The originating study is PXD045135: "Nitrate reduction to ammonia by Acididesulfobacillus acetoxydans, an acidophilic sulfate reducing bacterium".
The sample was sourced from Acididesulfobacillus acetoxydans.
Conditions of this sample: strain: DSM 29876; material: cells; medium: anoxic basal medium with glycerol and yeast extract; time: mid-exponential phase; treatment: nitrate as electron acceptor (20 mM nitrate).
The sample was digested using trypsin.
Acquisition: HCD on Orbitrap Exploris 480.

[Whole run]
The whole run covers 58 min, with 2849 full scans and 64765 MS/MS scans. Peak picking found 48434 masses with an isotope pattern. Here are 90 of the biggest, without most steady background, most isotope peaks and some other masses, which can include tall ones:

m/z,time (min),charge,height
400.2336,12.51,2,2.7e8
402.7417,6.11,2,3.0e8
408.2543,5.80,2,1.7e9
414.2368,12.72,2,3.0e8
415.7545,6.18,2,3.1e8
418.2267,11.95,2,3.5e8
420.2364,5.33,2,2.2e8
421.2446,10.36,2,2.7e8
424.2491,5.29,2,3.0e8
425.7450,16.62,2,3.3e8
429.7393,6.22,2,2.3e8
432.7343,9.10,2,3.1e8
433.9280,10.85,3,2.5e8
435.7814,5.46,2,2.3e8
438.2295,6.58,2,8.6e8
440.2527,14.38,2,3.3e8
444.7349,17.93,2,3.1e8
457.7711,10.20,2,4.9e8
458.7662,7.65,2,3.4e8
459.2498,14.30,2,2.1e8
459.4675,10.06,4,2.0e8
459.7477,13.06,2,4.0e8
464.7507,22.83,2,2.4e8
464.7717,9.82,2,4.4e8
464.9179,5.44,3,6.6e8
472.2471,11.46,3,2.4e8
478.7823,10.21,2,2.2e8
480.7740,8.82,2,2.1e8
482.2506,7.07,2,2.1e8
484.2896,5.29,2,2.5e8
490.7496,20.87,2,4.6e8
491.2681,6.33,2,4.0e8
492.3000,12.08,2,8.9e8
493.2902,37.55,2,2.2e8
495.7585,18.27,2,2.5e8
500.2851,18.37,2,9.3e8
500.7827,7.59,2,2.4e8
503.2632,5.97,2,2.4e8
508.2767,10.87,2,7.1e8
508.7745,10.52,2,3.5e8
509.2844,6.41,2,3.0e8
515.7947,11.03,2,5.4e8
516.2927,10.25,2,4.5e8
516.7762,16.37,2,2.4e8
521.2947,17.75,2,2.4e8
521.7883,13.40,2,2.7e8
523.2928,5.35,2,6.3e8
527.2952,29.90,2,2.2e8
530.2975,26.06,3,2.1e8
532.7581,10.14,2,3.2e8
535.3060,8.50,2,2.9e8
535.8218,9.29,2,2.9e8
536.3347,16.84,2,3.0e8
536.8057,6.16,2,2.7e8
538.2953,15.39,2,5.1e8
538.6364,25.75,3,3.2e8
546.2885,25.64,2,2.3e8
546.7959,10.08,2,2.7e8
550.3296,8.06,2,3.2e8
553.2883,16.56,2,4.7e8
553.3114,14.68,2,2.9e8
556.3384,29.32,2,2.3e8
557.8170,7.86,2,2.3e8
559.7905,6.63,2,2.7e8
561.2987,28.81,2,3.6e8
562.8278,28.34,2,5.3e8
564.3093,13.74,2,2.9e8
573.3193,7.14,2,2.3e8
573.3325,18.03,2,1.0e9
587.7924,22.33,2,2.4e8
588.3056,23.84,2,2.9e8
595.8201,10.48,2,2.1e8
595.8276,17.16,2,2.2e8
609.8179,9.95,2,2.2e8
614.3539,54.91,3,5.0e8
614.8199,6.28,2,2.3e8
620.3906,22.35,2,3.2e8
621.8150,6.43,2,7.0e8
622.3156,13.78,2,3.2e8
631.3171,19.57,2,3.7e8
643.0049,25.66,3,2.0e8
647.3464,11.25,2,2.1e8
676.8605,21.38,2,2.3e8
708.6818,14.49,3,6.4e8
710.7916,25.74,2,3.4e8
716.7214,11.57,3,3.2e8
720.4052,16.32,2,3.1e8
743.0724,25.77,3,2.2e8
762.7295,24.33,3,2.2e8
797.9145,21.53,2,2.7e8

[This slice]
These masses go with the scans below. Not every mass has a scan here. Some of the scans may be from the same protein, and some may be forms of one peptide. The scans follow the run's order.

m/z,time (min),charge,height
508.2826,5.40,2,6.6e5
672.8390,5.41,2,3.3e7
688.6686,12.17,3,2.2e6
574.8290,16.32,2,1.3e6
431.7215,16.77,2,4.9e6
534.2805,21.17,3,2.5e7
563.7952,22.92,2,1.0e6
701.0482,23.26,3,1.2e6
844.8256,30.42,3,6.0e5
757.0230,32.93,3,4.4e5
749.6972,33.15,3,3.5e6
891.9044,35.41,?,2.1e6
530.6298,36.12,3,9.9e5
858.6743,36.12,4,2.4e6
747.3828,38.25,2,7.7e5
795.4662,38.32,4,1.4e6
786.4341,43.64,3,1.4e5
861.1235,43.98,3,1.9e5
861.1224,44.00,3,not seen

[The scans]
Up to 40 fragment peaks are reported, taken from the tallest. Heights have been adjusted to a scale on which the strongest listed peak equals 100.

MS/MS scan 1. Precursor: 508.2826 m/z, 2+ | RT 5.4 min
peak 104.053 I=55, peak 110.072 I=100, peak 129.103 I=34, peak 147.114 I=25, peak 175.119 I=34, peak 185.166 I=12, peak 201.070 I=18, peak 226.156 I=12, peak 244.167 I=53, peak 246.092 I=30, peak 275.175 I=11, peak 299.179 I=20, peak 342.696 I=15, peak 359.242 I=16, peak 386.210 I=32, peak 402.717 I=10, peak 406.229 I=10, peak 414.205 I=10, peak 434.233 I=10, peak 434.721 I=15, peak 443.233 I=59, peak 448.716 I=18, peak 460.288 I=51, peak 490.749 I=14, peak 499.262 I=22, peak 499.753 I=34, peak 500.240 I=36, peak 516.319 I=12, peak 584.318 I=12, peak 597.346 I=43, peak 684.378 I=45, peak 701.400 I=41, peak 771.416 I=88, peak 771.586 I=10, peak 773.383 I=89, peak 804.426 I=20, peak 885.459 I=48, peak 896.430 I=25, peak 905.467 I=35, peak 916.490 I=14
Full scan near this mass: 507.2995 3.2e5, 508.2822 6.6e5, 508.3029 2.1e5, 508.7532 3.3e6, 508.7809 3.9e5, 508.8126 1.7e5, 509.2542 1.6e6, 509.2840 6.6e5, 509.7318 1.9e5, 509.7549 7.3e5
Candidate: VSQGQGAIQK (high, 90%)
From: Benzoyl-CoA reductase subunit B (DEACI_1856, A0A8S0VWT2)
Interpreted peaks: [(129.103, "y1-18"), (147.114, "y1"), (275.175, "y2"), (516.319, "y5"), (684.378, "y7-17"), (701.400, "y7"), (916.490, "y9")]
Likely co-fragmented peptide: MNSSHTALR (2+, m/z 508.75): y1 175.119, b2 246.092, y3 359.242, y4 460.288, y7 771.416, y8 885.459

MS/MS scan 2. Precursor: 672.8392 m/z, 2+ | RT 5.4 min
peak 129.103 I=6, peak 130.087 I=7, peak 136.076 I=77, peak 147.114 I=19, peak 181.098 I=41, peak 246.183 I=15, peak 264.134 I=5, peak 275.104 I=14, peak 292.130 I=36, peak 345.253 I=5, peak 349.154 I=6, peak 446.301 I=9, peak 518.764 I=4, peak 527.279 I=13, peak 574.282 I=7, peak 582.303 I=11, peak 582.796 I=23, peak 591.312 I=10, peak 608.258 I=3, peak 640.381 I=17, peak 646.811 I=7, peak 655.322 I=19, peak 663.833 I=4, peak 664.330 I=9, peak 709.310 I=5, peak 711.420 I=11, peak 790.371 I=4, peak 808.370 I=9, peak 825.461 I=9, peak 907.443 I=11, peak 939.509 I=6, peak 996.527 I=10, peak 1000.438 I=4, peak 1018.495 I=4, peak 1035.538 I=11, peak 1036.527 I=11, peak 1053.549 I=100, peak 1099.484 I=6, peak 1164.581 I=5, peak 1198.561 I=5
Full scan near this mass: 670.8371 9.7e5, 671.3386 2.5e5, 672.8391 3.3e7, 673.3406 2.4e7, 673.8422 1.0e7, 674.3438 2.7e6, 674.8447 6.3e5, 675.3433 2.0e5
Candidate: YQGGNNAGHTVVK (very high, 99%)
From: Adenylosuccinate synthetase (purA, A0A8S0WE23)
Interpreted peaks: [(129.103, "y1-18"), (130.087, "y1-17"), (136.076, "Y immonium"), (147.114, "y1"), (246.183, "y2"), (264.134, "a2"), (275.104, "b2-17"), (292.130, "b2"), (345.253, "y3"), (349.154, "b3"), (446.301, "y4"), (518.764, "y11-17^2+"), (527.279, "y11^2+"), (582.303, "y12-18^2+"), (582.796, "y12-17^2+"), (591.312, "y12^2+"), (640.381, "y6"), (663.833, "precursor-18^2+"), (664.330, "precursor-17^2+"), (711.420, "y7"), (825.461, "y8"), (939.509, "y9"), (996.527, "y10"), (1000.438, "b10"), (1035.538, "y11-18"), (1036.527, "y11-17"), (1053.549, "y11"), (1099.484, "b11"), (1164.581, "y12-17"), (1198.561, "b12")]

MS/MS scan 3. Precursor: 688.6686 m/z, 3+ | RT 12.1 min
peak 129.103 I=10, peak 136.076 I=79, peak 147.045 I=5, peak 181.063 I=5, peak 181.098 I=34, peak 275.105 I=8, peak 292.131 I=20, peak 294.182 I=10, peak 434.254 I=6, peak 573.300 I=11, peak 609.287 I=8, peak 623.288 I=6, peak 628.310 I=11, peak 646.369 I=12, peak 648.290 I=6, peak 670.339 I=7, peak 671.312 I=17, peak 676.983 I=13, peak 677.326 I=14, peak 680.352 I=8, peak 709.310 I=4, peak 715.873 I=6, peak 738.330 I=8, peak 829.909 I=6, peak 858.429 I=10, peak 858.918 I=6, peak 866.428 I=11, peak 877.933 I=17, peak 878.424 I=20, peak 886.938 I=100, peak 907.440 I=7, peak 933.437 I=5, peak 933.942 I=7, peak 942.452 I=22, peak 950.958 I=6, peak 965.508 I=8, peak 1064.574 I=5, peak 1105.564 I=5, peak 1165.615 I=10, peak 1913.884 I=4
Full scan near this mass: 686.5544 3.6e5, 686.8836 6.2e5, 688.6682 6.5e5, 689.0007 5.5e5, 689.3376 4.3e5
Against scan 2, this peptide measures about 719.32 Da heavier. Shared peaks include that scan's b2. Moved by the same mass, divided by the ion's charge: scan 2's y1 to 866.428 (y7 here), y2 to 965.508 (y8 here), y3 to 1064.574 (y9 here), y4 to 1165.615 (y10 here), y11^2+ to 886.938 (y17^2+ here).
Candidate: YQGGNNAGHTVVKEGEEFK (very high, 99%)
From: Adenylosuccinate synthetase (purA, A0A8S0WE23)
Interpreted peaks: [(129.103, "y1-18"), (136.076, "Y immonium"), (275.105, "b2-17"), (292.131, "b2"), (294.182, "y2"), (609.287, "y5"), (680.352, "y12^2+"), (715.873, "y13^2+"), (738.330, "y6"), (829.909, "y15^2+"), (858.429, "y16^2+"), (866.428, "y7"), (877.933, "y17-18^2+"), (878.424, "y17-17^2+"), (886.938, "y17^2+"), (942.452, "y18-17^2+"), (950.958, "y18^2+"), (965.508, "y8"), (1064.574, "y9"), (1165.615, "y10")]

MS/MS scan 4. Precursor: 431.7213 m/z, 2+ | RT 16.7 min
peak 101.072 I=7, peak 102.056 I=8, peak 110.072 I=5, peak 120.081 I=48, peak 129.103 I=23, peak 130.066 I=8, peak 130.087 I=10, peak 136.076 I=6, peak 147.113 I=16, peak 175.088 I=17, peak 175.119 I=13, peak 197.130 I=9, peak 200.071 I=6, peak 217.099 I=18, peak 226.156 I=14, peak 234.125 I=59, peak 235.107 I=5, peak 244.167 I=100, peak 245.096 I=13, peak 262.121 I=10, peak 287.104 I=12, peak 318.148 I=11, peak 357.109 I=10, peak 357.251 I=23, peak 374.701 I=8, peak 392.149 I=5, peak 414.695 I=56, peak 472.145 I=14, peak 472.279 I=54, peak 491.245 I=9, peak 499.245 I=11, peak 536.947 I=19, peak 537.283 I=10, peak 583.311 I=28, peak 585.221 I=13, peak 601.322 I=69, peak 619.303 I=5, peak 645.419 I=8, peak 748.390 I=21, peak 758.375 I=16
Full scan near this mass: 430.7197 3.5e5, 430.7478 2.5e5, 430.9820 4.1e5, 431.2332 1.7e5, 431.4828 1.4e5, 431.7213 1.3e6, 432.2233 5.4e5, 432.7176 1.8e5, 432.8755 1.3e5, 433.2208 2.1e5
Candidate: NFEDLPK (very high, 99%)
From: Adenylosuccinate synthetase (purA, A0A8S0WE23)
Interpreted peaks: [(102.056, "E immonium"), (120.081, "F immonium"), (129.103, "y1-18"), (130.087, "y1-17"), (147.113, "y1"), (226.156, "y2-18"), (234.125, "a2"), (244.167, "y2"), (245.096, "b2-17"), (262.121, "b2"), (357.251, "y3"), (374.701, "y6^2+"), (392.149, "FED internal"), (472.279, "y4"), (583.311, "y5-18"), (601.322, "y5"), (748.390, "y6")]

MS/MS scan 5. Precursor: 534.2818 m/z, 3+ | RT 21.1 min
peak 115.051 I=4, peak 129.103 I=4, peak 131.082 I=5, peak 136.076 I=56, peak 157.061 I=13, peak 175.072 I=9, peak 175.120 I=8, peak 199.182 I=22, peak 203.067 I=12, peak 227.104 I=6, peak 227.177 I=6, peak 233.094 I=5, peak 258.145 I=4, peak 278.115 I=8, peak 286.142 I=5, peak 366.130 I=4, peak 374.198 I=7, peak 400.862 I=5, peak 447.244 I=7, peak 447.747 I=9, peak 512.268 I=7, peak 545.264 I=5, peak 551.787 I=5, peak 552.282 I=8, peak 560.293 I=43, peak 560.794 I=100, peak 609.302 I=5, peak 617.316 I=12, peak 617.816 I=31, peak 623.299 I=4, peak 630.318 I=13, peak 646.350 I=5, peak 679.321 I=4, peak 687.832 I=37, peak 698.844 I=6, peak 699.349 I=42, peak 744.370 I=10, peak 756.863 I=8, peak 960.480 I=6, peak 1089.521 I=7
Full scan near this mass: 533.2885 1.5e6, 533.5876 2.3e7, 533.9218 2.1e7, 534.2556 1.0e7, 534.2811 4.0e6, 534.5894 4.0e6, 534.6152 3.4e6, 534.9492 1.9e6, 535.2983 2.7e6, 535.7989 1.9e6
Candidate: LLDGLEEEARAEQK (high, 90%)
From: Adenylosuccinate synthetase (purA, A0A8S0WE23)
Interpreted peaks: [(129.103, "y1-18"), (199.182, "a2"), (227.177, "b2"), (258.145, "y2-17"), (286.142, "LDG internal"), (545.264, "y9^2+"), (630.318, "y11^2+"), (679.321, "y12-17^2+"), (687.832, "y12^2+"), (744.370, "y13^2+"), (960.480, "y8"), (1089.521, "y9")]

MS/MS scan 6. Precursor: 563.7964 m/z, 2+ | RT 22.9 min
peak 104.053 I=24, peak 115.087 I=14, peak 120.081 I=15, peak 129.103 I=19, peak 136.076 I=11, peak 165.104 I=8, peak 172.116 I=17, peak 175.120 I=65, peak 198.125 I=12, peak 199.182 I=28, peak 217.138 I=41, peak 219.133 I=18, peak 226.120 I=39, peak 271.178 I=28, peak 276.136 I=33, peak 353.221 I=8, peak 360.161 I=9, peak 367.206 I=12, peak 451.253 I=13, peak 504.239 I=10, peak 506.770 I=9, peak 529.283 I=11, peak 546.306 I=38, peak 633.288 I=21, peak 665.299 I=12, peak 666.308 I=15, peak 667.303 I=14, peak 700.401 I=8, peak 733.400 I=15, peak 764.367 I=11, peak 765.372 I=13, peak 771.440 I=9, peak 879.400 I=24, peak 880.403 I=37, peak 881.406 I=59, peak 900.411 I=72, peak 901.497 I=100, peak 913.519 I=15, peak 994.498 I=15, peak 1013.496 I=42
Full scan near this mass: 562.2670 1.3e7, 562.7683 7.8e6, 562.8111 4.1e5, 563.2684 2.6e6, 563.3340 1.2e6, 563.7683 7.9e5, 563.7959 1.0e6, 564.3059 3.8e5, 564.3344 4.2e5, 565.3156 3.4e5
Candidate: LLD[Dehydrated]GLEEEAR (high, 85%)
From: Adenylosuccinate synthetase (purA, A0A8S0WE23)
Interpreted peaks: [(175.120, "y1"), (199.182, "a2"), (504.239, "y4"), (633.288, "y5"), (900.411, "y8"), (1013.496, "y9")]

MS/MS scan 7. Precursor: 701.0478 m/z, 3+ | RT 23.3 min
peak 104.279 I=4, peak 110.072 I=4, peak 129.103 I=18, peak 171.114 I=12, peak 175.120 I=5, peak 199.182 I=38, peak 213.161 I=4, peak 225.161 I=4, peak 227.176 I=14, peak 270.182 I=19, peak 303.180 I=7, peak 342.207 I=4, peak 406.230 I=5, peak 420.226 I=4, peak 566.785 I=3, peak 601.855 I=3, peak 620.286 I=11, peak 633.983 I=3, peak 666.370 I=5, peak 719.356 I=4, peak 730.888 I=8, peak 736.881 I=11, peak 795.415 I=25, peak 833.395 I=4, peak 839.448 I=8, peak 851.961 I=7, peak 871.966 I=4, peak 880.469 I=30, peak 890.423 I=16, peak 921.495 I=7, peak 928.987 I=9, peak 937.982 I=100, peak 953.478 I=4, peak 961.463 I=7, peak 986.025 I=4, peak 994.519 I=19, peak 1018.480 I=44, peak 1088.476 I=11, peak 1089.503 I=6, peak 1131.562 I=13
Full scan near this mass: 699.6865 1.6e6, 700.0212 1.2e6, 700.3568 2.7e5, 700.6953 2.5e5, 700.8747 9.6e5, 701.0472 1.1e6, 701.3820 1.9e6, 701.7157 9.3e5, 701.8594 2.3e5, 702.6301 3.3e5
Compared with scan 5, the neutral mass is about 500.30 Da heavier. Recurring here: scan 5's b2. Moved by the same mass, divided by the ion's charge: that scan's y9^2+ to 795.415 (y14^2+ here), y11^2+ to 880.469 (y16^2+ here), y12^2+ to 937.982 (y17^2+ here), y13^2+ to 994.519 (y18^2+ here).
Candidate: LLDGLEEEARAEQKIGTTK (very high, 99%)
From: Adenylosuccinate synthetase (purA, A0A8S0WE23)
Interpreted peaks: [(129.103, "y1-18"), (199.182, "a2"), (227.176, "b2"), (342.207, "b3"), (406.230, "y4"), (601.855, "y11^2+"), (666.370, "y12^2+"), (719.356, "b13-17^2+"), (730.888, "y13^2+"), (795.415, "y14^2+"), (839.448, "b15-18^2+"), (851.961, "y15^2+"), (871.966, "y16-17^2+"), (880.469, "y16^2+"), (928.987, "y17-18^2+"), (937.982, "y17^2+"), (986.025, "y18-17^2+"), (994.519, "y18^2+")]
Likely co-fragmented peptide: VAVLGAGNVAMDGAR (2+, m/z 700.87): b2 171.114, y1 175.120, b3 270.182, y3 303.180, y6 620.286, y8 833.395, y9 890.423, y10 961.463, y11 1018.480, y12 1131.562

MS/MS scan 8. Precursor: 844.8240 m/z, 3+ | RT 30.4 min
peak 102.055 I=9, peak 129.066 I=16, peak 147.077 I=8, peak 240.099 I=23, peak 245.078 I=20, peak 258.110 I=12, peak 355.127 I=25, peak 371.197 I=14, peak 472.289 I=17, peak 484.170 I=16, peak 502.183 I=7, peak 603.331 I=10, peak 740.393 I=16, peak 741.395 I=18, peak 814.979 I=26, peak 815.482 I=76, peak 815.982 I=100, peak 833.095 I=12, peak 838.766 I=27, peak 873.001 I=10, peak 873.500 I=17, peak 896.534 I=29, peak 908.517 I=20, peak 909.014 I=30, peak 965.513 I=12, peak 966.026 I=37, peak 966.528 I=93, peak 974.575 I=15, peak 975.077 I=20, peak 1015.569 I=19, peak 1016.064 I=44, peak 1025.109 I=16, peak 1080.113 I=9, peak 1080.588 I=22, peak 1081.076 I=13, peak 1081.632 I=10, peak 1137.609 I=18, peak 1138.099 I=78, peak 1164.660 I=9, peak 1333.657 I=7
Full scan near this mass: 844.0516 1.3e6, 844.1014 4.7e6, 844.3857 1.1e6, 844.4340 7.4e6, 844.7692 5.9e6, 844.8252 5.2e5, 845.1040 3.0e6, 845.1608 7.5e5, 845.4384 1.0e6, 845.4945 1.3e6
Candidate: IEQLTGVPVTLVAVGPGREQTIVR (low, 60%)
From: Adenylosuccinate synthetase (purA, A0A8S0WE23), if the peptide is right
Interpreted peaks: [(102.055, "E immonium"), (371.197, "b3"), (896.534, "y17^2+"), (974.575, "y19^2+"), (975.077, "y19^2+ iso1"), (1025.109, "y20^2+"), (1081.632, "y21^2+")]
Likely co-fragmented peptide: EQDEVDADPLRVPNVIHMPLSR (3+, m/z 844.10): b2 258.110, y4 472.289, b4 502.183, y5 603.331, y6 740.393

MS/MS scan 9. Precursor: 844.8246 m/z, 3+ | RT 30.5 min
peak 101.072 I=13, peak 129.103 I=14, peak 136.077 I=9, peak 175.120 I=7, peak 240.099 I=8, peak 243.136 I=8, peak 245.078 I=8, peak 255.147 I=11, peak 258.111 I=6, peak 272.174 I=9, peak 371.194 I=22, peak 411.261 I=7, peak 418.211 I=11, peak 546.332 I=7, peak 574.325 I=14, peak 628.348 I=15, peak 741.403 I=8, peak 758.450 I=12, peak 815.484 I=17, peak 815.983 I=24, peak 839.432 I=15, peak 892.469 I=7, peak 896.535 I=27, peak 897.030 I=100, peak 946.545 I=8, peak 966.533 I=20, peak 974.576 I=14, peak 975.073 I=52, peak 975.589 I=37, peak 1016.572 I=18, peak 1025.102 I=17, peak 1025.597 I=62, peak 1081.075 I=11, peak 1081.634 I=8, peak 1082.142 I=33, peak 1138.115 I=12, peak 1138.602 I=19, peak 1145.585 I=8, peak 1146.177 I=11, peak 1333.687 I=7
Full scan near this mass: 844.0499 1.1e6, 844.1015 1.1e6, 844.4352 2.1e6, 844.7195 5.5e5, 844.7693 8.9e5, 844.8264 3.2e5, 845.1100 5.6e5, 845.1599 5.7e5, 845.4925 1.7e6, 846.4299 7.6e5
Candidate: IEQLTGVPVTLVAVGPGREQTIVR (high, 90%)
From: Adenylosuccinate synthetase (purA, A0A8S0WE23)
Interpreted peaks: [(101.072, "Q immonium"), (175.120, "y1"), (243.136, "b2"), (371.194, "b3"), (741.403, "b7"), (896.535, "y17^2+"), (974.576, "y19^2+"), (1016.572, "y20-17^2+"), (1025.102, "y20^2+"), (1081.634, "y21^2+")]

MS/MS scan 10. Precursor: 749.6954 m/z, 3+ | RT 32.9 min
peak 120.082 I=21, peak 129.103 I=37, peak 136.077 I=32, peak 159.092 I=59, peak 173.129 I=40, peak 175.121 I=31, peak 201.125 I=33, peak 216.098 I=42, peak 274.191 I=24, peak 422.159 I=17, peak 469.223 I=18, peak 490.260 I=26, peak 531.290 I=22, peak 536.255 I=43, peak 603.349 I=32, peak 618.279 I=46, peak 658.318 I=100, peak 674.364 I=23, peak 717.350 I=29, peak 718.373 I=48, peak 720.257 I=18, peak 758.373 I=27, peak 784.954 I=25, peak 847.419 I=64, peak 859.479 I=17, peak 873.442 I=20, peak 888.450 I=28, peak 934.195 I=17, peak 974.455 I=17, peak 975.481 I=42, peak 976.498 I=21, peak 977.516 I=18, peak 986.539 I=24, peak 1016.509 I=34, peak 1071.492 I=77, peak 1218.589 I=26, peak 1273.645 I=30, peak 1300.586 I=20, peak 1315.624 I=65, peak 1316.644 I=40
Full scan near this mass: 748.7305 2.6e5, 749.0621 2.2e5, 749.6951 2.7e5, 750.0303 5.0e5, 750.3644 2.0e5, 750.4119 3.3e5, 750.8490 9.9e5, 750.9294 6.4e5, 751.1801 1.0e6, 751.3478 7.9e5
Candidate: SQPVYEEVPGWQEDLSEVR (very high, 99%)
From: Adenylosuccinate synthetase (purA, A0A8S0WE23)
Interpreted peaks: [(136.077, "Y immonium"), (159.092, "W immonium"), (173.129, "LS-28 internal"), (175.121, "y1"), (201.125, "LS internal"), (216.098, "b2"), (274.191, "y2"), (422.159, "YEE internal"), (469.223, "PGWQ internal"), (490.260, "y4"), (603.349, "y5"), (618.279, "PVYEE internal"), (658.318, "y11^2+"), (717.350, "PVYEEV internal"), (718.373, "y6"), (847.419, "y7"), (975.481, "y8"), (1218.589, "y10"), (1315.624, "y11")]
Likely co-fragmented peptide: ILSGLQDEIAGEVR (2+, m/z 750.41): y5 531.290, y8 888.450, y9 1016.509, y12 1273.645

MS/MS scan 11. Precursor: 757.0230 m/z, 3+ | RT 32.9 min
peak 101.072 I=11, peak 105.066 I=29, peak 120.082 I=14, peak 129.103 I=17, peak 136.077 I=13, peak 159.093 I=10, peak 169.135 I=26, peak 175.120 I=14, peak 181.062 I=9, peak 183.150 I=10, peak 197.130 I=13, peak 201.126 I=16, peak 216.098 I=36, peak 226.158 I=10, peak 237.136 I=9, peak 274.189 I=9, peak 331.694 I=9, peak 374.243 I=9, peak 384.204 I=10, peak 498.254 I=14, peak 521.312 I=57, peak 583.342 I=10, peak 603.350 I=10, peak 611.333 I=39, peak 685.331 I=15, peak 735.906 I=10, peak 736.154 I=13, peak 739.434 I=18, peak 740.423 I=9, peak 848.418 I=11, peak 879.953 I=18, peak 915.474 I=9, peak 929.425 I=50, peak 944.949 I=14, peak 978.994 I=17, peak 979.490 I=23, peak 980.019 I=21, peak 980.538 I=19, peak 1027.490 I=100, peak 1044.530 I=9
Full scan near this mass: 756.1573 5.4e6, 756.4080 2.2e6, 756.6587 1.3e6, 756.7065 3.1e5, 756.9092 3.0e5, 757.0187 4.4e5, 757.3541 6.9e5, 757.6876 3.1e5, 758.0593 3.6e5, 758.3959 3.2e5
Candidate: SQPVYEEVPGWQEDLSEVR and a sodium ion in place of a proton (+21.982 Da), position not fixed by the fragments (very low, 30%)
From: Adenylosuccinate synthetase (purA, A0A8S0WE23), if the peptide is right
Interpreted peaks: [(101.072, "Q immonium"), (136.077, "Y immonium"), (159.093, "W immonium"), (175.120, "y1"), (216.098, "b2"), (274.189, "y2"), (603.350, "y5"), (685.331, "y17^3+"), (929.425, "y15^2+"), (1027.490, "y17^2+")]

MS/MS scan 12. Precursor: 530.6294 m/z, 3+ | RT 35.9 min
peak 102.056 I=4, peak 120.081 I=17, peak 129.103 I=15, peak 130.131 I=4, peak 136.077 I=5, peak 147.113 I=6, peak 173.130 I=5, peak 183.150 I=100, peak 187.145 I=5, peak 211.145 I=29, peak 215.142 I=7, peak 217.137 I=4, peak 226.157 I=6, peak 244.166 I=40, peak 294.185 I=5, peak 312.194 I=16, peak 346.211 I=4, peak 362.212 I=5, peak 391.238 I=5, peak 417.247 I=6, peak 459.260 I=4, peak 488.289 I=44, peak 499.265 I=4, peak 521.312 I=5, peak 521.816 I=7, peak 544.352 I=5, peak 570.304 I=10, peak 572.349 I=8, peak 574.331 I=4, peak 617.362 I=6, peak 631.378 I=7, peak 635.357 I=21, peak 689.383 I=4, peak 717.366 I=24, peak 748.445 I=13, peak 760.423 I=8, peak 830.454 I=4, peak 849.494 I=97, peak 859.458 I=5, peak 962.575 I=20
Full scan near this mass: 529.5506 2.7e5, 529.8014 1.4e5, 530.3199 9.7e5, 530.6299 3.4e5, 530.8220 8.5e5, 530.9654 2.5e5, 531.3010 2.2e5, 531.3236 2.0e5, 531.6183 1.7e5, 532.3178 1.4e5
Candidate: NRVEAFLETLAAQK (very high, 99%)
From: Benzoyl-CoA reductase subunit B (DEACI_1856, A0A8S0VWT2)
Interpreted peaks: [(102.056, "E immonium"), (120.081, "F immonium"), (129.103, "y1-18"), (136.077, "b2^2+"), (147.113, "y1"), (346.211, "y3"), (417.247, "y4"), (499.265, "b4"), (570.304, "b5"), (631.378, "y6"), (717.366, "b6"), (760.423, "y7"), (830.454, "b7")]

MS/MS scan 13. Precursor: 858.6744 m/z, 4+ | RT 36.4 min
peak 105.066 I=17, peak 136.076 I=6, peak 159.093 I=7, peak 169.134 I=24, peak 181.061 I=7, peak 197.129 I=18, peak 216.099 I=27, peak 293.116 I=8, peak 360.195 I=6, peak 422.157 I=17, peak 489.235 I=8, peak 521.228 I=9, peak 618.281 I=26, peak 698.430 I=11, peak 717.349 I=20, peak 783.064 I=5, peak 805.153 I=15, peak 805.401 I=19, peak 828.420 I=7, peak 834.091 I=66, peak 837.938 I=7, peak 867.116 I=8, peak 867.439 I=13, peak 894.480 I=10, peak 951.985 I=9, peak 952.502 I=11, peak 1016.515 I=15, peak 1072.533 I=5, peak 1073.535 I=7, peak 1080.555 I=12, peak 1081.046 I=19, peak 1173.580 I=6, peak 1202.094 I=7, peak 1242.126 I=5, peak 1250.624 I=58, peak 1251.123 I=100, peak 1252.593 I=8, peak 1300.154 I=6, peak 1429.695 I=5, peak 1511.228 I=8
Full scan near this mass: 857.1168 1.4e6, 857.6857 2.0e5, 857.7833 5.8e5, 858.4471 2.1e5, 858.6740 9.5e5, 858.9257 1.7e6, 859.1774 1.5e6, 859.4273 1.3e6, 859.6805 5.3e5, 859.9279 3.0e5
Candidate: SQPVYEEVPGWQEDLSEVRNFEDLPKNAR (high, 90%)
From: Adenylosuccinate synthetase (purA, A0A8S0WE23)
Interpreted peaks: [(136.076, "Y immonium"), (159.093, "W immonium"), (169.134, "PV-28 internal"), (197.129, "PV internal"), (216.099, "b2"), (293.116, "YE internal"), (360.195, "y3"), (422.157, "YEE internal"), (489.235, "PVYE internal"), (521.228, "VYEE internal"), (618.281, "PVYEE internal"), (698.430, "y6"), (717.349, "PVYEEV internal"), (834.091, "y21^3+"), (837.938, "y14^2+"), (867.116, "y22^3+"), (894.480, "y15^2+"), (951.985, "y16^2+"), (1016.515, "y17^2+"), (1072.533, "y9-17"), (1080.555, "y18^2+"), (1173.580, "y19^2+"), (1202.094, "y20^2+"), (1242.126, "y21-17^2+"), (1250.624, "y21^2+"), (1251.123, "y21^2+ iso1"), (1300.154, "y22^2+")]

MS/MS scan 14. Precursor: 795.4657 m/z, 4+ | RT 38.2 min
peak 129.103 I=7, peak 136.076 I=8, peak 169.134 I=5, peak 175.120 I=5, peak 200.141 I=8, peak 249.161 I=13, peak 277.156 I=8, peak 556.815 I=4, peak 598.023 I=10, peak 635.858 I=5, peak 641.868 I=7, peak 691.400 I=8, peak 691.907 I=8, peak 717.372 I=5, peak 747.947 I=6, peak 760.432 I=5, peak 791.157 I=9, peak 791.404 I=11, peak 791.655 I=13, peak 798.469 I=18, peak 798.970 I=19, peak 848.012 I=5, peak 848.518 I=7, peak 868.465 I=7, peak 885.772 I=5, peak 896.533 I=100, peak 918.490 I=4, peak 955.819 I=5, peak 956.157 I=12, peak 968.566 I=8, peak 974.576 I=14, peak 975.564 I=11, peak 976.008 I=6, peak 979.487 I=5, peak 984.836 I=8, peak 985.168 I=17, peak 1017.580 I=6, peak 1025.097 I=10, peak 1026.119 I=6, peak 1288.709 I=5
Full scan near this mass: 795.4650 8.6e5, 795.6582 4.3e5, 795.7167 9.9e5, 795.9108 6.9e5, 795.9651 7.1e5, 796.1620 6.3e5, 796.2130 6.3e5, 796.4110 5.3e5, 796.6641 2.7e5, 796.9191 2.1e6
Relative to scan 9, this peptide measures about 646.38 Da heavier. Recurring here: that scan's y1, y17^2+, y19^2+ and y20^2+. Shifted by that mass: scan 9's b3 to 1017.580 (b8 here).
Candidate: LYIEKIEQLTGVPVTLVAVGPGREQTIVR (high, 90%)
From: Adenylosuccinate synthetase (purA, A0A8S0WE23)
Interpreted peaks: [(136.076, "Y immonium"), (175.120, "y1"), (249.161, "a2"), (277.156, "b2"), (556.815, "y10^2+"), (598.023, "y17^3+"), (635.858, "b11-18^2+"), (641.868, "y12^2+"), (691.400, "y13^2+"), (691.907, "y13^2+ iso1"), (747.947, "y14^2+"), (798.469, "y15^2+"), (798.970, "y15^2+ iso1"), (848.012, "y16^2+"), (848.518, "y16^2+ iso1"), (896.533, "y17^2+"), (974.576, "y19^2+"), (975.564, "b18-18^2+"), (1017.580, "b8"), (1025.097, "y20^2+"), (1288.709, "b11")]

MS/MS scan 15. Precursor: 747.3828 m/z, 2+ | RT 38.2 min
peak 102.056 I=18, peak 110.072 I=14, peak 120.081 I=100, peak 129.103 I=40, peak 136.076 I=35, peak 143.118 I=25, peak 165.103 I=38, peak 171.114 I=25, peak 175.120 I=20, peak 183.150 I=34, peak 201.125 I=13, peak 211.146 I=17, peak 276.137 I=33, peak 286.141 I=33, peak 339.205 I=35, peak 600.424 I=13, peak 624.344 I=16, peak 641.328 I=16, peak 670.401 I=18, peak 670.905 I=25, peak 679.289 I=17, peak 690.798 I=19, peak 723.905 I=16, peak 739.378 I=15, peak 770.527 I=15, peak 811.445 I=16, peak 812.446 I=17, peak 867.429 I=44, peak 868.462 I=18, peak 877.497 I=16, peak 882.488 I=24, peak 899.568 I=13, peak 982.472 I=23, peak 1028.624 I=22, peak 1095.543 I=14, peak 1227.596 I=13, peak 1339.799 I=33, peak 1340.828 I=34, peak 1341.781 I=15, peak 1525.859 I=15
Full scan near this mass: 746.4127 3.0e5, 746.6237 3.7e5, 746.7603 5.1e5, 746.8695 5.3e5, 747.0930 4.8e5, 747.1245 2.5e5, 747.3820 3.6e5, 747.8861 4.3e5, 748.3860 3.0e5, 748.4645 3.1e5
Candidate: VADLLDPEEFAFK (very high, 99%)
From: Adenylosuccinate synthetase (purA, A0A8S0WE23)
Interpreted peaks: [(102.056, "E immonium"), (120.081, "F immonium"), (129.103, "y1-18"), (143.118, "a2"), (171.114, "b2"), (286.141, "b3"), (641.328, "y5"), (867.429, "y7"), (982.472, "b9"), (1095.543, "y9")]

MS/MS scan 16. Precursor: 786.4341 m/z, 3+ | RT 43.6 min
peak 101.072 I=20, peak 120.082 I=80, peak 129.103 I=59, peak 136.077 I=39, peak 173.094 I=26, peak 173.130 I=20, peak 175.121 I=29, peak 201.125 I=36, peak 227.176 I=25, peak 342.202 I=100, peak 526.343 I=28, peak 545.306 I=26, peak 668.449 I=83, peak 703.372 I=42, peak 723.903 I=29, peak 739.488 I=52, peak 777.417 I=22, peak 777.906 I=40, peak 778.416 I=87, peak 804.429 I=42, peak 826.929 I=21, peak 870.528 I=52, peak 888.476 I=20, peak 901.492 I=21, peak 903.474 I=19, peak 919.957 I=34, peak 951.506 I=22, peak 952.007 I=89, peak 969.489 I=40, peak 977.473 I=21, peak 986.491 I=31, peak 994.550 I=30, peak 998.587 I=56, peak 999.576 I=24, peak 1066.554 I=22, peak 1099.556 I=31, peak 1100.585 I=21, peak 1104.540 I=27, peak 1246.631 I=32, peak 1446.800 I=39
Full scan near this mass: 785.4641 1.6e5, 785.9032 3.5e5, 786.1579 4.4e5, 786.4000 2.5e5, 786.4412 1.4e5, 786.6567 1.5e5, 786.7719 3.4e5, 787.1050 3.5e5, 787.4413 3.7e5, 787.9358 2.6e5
Candidate: AHPSPLNGPDLFIQMAPIVALR (high, 90%)
From: Benzoyl-CoA reductase subunit B (DEACI_1856, A0A8S0VWT2)
Interpreted peaks: [(101.072, "Q immonium"), (120.082, "F immonium"), (175.121, "y1"), (668.449, "y6"), (739.488, "y7"), (870.528, "y8"), (998.587, "y9"), (1099.556, "b11"), (1246.631, "b12")]

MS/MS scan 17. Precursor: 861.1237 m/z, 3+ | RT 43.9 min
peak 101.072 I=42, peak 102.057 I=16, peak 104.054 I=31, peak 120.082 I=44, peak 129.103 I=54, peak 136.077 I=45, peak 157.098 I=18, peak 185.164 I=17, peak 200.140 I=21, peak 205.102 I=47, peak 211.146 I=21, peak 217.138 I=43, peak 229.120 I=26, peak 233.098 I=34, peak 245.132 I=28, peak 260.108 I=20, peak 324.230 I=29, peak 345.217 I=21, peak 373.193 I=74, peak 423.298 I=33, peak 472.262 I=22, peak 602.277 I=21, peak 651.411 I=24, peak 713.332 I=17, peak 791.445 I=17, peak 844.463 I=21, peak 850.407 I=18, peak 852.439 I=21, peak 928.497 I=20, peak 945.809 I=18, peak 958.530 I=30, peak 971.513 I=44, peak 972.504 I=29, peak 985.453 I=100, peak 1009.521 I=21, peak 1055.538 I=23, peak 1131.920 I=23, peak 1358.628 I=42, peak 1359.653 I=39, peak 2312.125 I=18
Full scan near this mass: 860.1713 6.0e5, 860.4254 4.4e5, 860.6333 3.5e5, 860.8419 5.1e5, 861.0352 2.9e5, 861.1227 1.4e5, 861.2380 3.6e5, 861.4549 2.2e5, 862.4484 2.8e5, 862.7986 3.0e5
Candidate: MLQVPLLVLDTPYLPGEMTDHAK (low, 60%)
From: Benzoyl-CoA reductase subunit B (DEACI_1856, A0A8S0VWT2), if the peptide is right
Interpreted peaks: [(101.072, "Q immonium"), (102.057, "E immonium"), (104.054, "M immonium"), (129.103, "y1-18"), (136.077, "Y immonium"), (200.140, "y2-18"), (217.138, "a2"), (245.132, "b2"), (324.230, "PLL internal"), (373.193, "b3"), (423.298, "VPLL internal"), (472.262, "b4"), (651.411, "PLLVLD internal"), (985.453, "y9"), (1055.538, "y19^2+"), (1358.628, "y12")]

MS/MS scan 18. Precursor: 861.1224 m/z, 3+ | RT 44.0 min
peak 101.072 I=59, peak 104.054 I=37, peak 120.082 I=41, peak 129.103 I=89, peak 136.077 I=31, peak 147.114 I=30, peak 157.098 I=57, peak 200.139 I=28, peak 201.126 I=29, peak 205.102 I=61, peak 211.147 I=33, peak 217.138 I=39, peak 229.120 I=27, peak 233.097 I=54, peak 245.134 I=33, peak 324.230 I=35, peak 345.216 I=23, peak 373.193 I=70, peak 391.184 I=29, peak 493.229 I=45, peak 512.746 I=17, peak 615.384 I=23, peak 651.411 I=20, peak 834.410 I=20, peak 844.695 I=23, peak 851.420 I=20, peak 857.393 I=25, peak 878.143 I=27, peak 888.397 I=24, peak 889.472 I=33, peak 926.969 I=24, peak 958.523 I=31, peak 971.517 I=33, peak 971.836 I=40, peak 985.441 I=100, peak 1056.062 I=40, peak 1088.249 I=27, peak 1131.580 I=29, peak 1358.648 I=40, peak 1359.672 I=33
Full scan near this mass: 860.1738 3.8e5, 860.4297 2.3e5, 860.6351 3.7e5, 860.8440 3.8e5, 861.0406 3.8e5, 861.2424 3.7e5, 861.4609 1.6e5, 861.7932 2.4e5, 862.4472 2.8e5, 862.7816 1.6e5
Candidate: MLQVPLLVLDTPYLPGEMTDHAK (high, 90%)
From: Benzoyl-CoA reductase subunit B (DEACI_1856, A0A8S0VWT2)
Interpreted peaks: [(101.072, "Q immonium"), (104.054, "M immonium"), (129.103, "y1-18"), (136.077, "Y immonium"), (147.114, "y1"), (200.139, "y2-18"), (201.126, "y2-17"), (217.138, "a2"), (245.134, "b2"), (324.230, "PLL internal"), (373.193, "b3"), (493.229, "y9^2+"), (651.411, "PLLVLD internal"), (888.397, "y8"), (985.441, "y9"), (1358.648, "y12")]

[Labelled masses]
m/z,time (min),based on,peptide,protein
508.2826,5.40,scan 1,VSQGQGAIQK,Benzoyl-CoA reductase subunit B (A0A8S0VWT2)
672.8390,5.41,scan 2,YQGGNNAGHTVVK,purA
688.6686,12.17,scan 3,YQGGNNAGHTVVKEGEEFK,purA
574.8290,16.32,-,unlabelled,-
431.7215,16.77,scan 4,NFEDLPK,purA
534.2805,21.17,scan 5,LLDGLEEEARAEQK,purA
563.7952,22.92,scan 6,LLD[Dehydrated]GLEEEAR,purA
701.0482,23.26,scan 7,LLDGLEEEARAEQKIGTTK,purA
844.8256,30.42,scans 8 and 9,IEQLTGVPVTLVAVGPGREQTIVR,purA
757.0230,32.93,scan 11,SQPVYEEVPGWQEDLSEVR + a sodium ion in place of a proton (+21.982 Da) (site open) (only a guess),"purA, if the peptide is right"
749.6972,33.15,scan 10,SQPVYEEVPGWQEDLSEVR,purA
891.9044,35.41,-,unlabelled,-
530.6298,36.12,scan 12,NRVEAFLETLAAQK,Benzoyl-CoA reductase subunit B (A0A8S0VWT2)
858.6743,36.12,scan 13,SQPVYEEVPGWQEDLSEVRNFEDLPKNAR,purA
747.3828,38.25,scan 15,VADLLDPEEFAFK,purA
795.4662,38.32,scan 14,LYIEKIEQLTGVPVTLVAVGPGREQTIVR,purA
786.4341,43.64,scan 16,AHPSPLNGPDLFIQMAPIVALR,Benzoyl-CoA reductase subunit B (A0A8S0VWT2)
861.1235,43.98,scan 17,MLQVPLLVLDTPYLPGEMTDHAK (uncertain),"Benzoyl-CoA reductase subunit B (A0A8S0VWT2), if the peptide is right"
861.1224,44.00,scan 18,MLQVPLLVLDTPYLPGEMTDHAK,Benzoyl-CoA reductase subunit B (A0A8S0VWT2)

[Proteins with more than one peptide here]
- Scans 1, 12, 16 and 18: 4 peptides of Benzoyl-CoA reductase subunit B (DEACI_1856, A0A8S0VWT2). These scans cover residues 140-162, 212-233, 253-262 and 396-409 of its 409 residues. Scan 17 may belong here too.
- Scans 2, 3, 4, 5, 6, 7, 9, 10, 13, 14 and 15: 11 peptides of Adenylosuccinate synthetase (purA, A0A8S0WE23). These scans cover residues 33-51, 111-129, 147-159 and 366-423 of its 427 residues. Scans 8 and 11 may belong here too.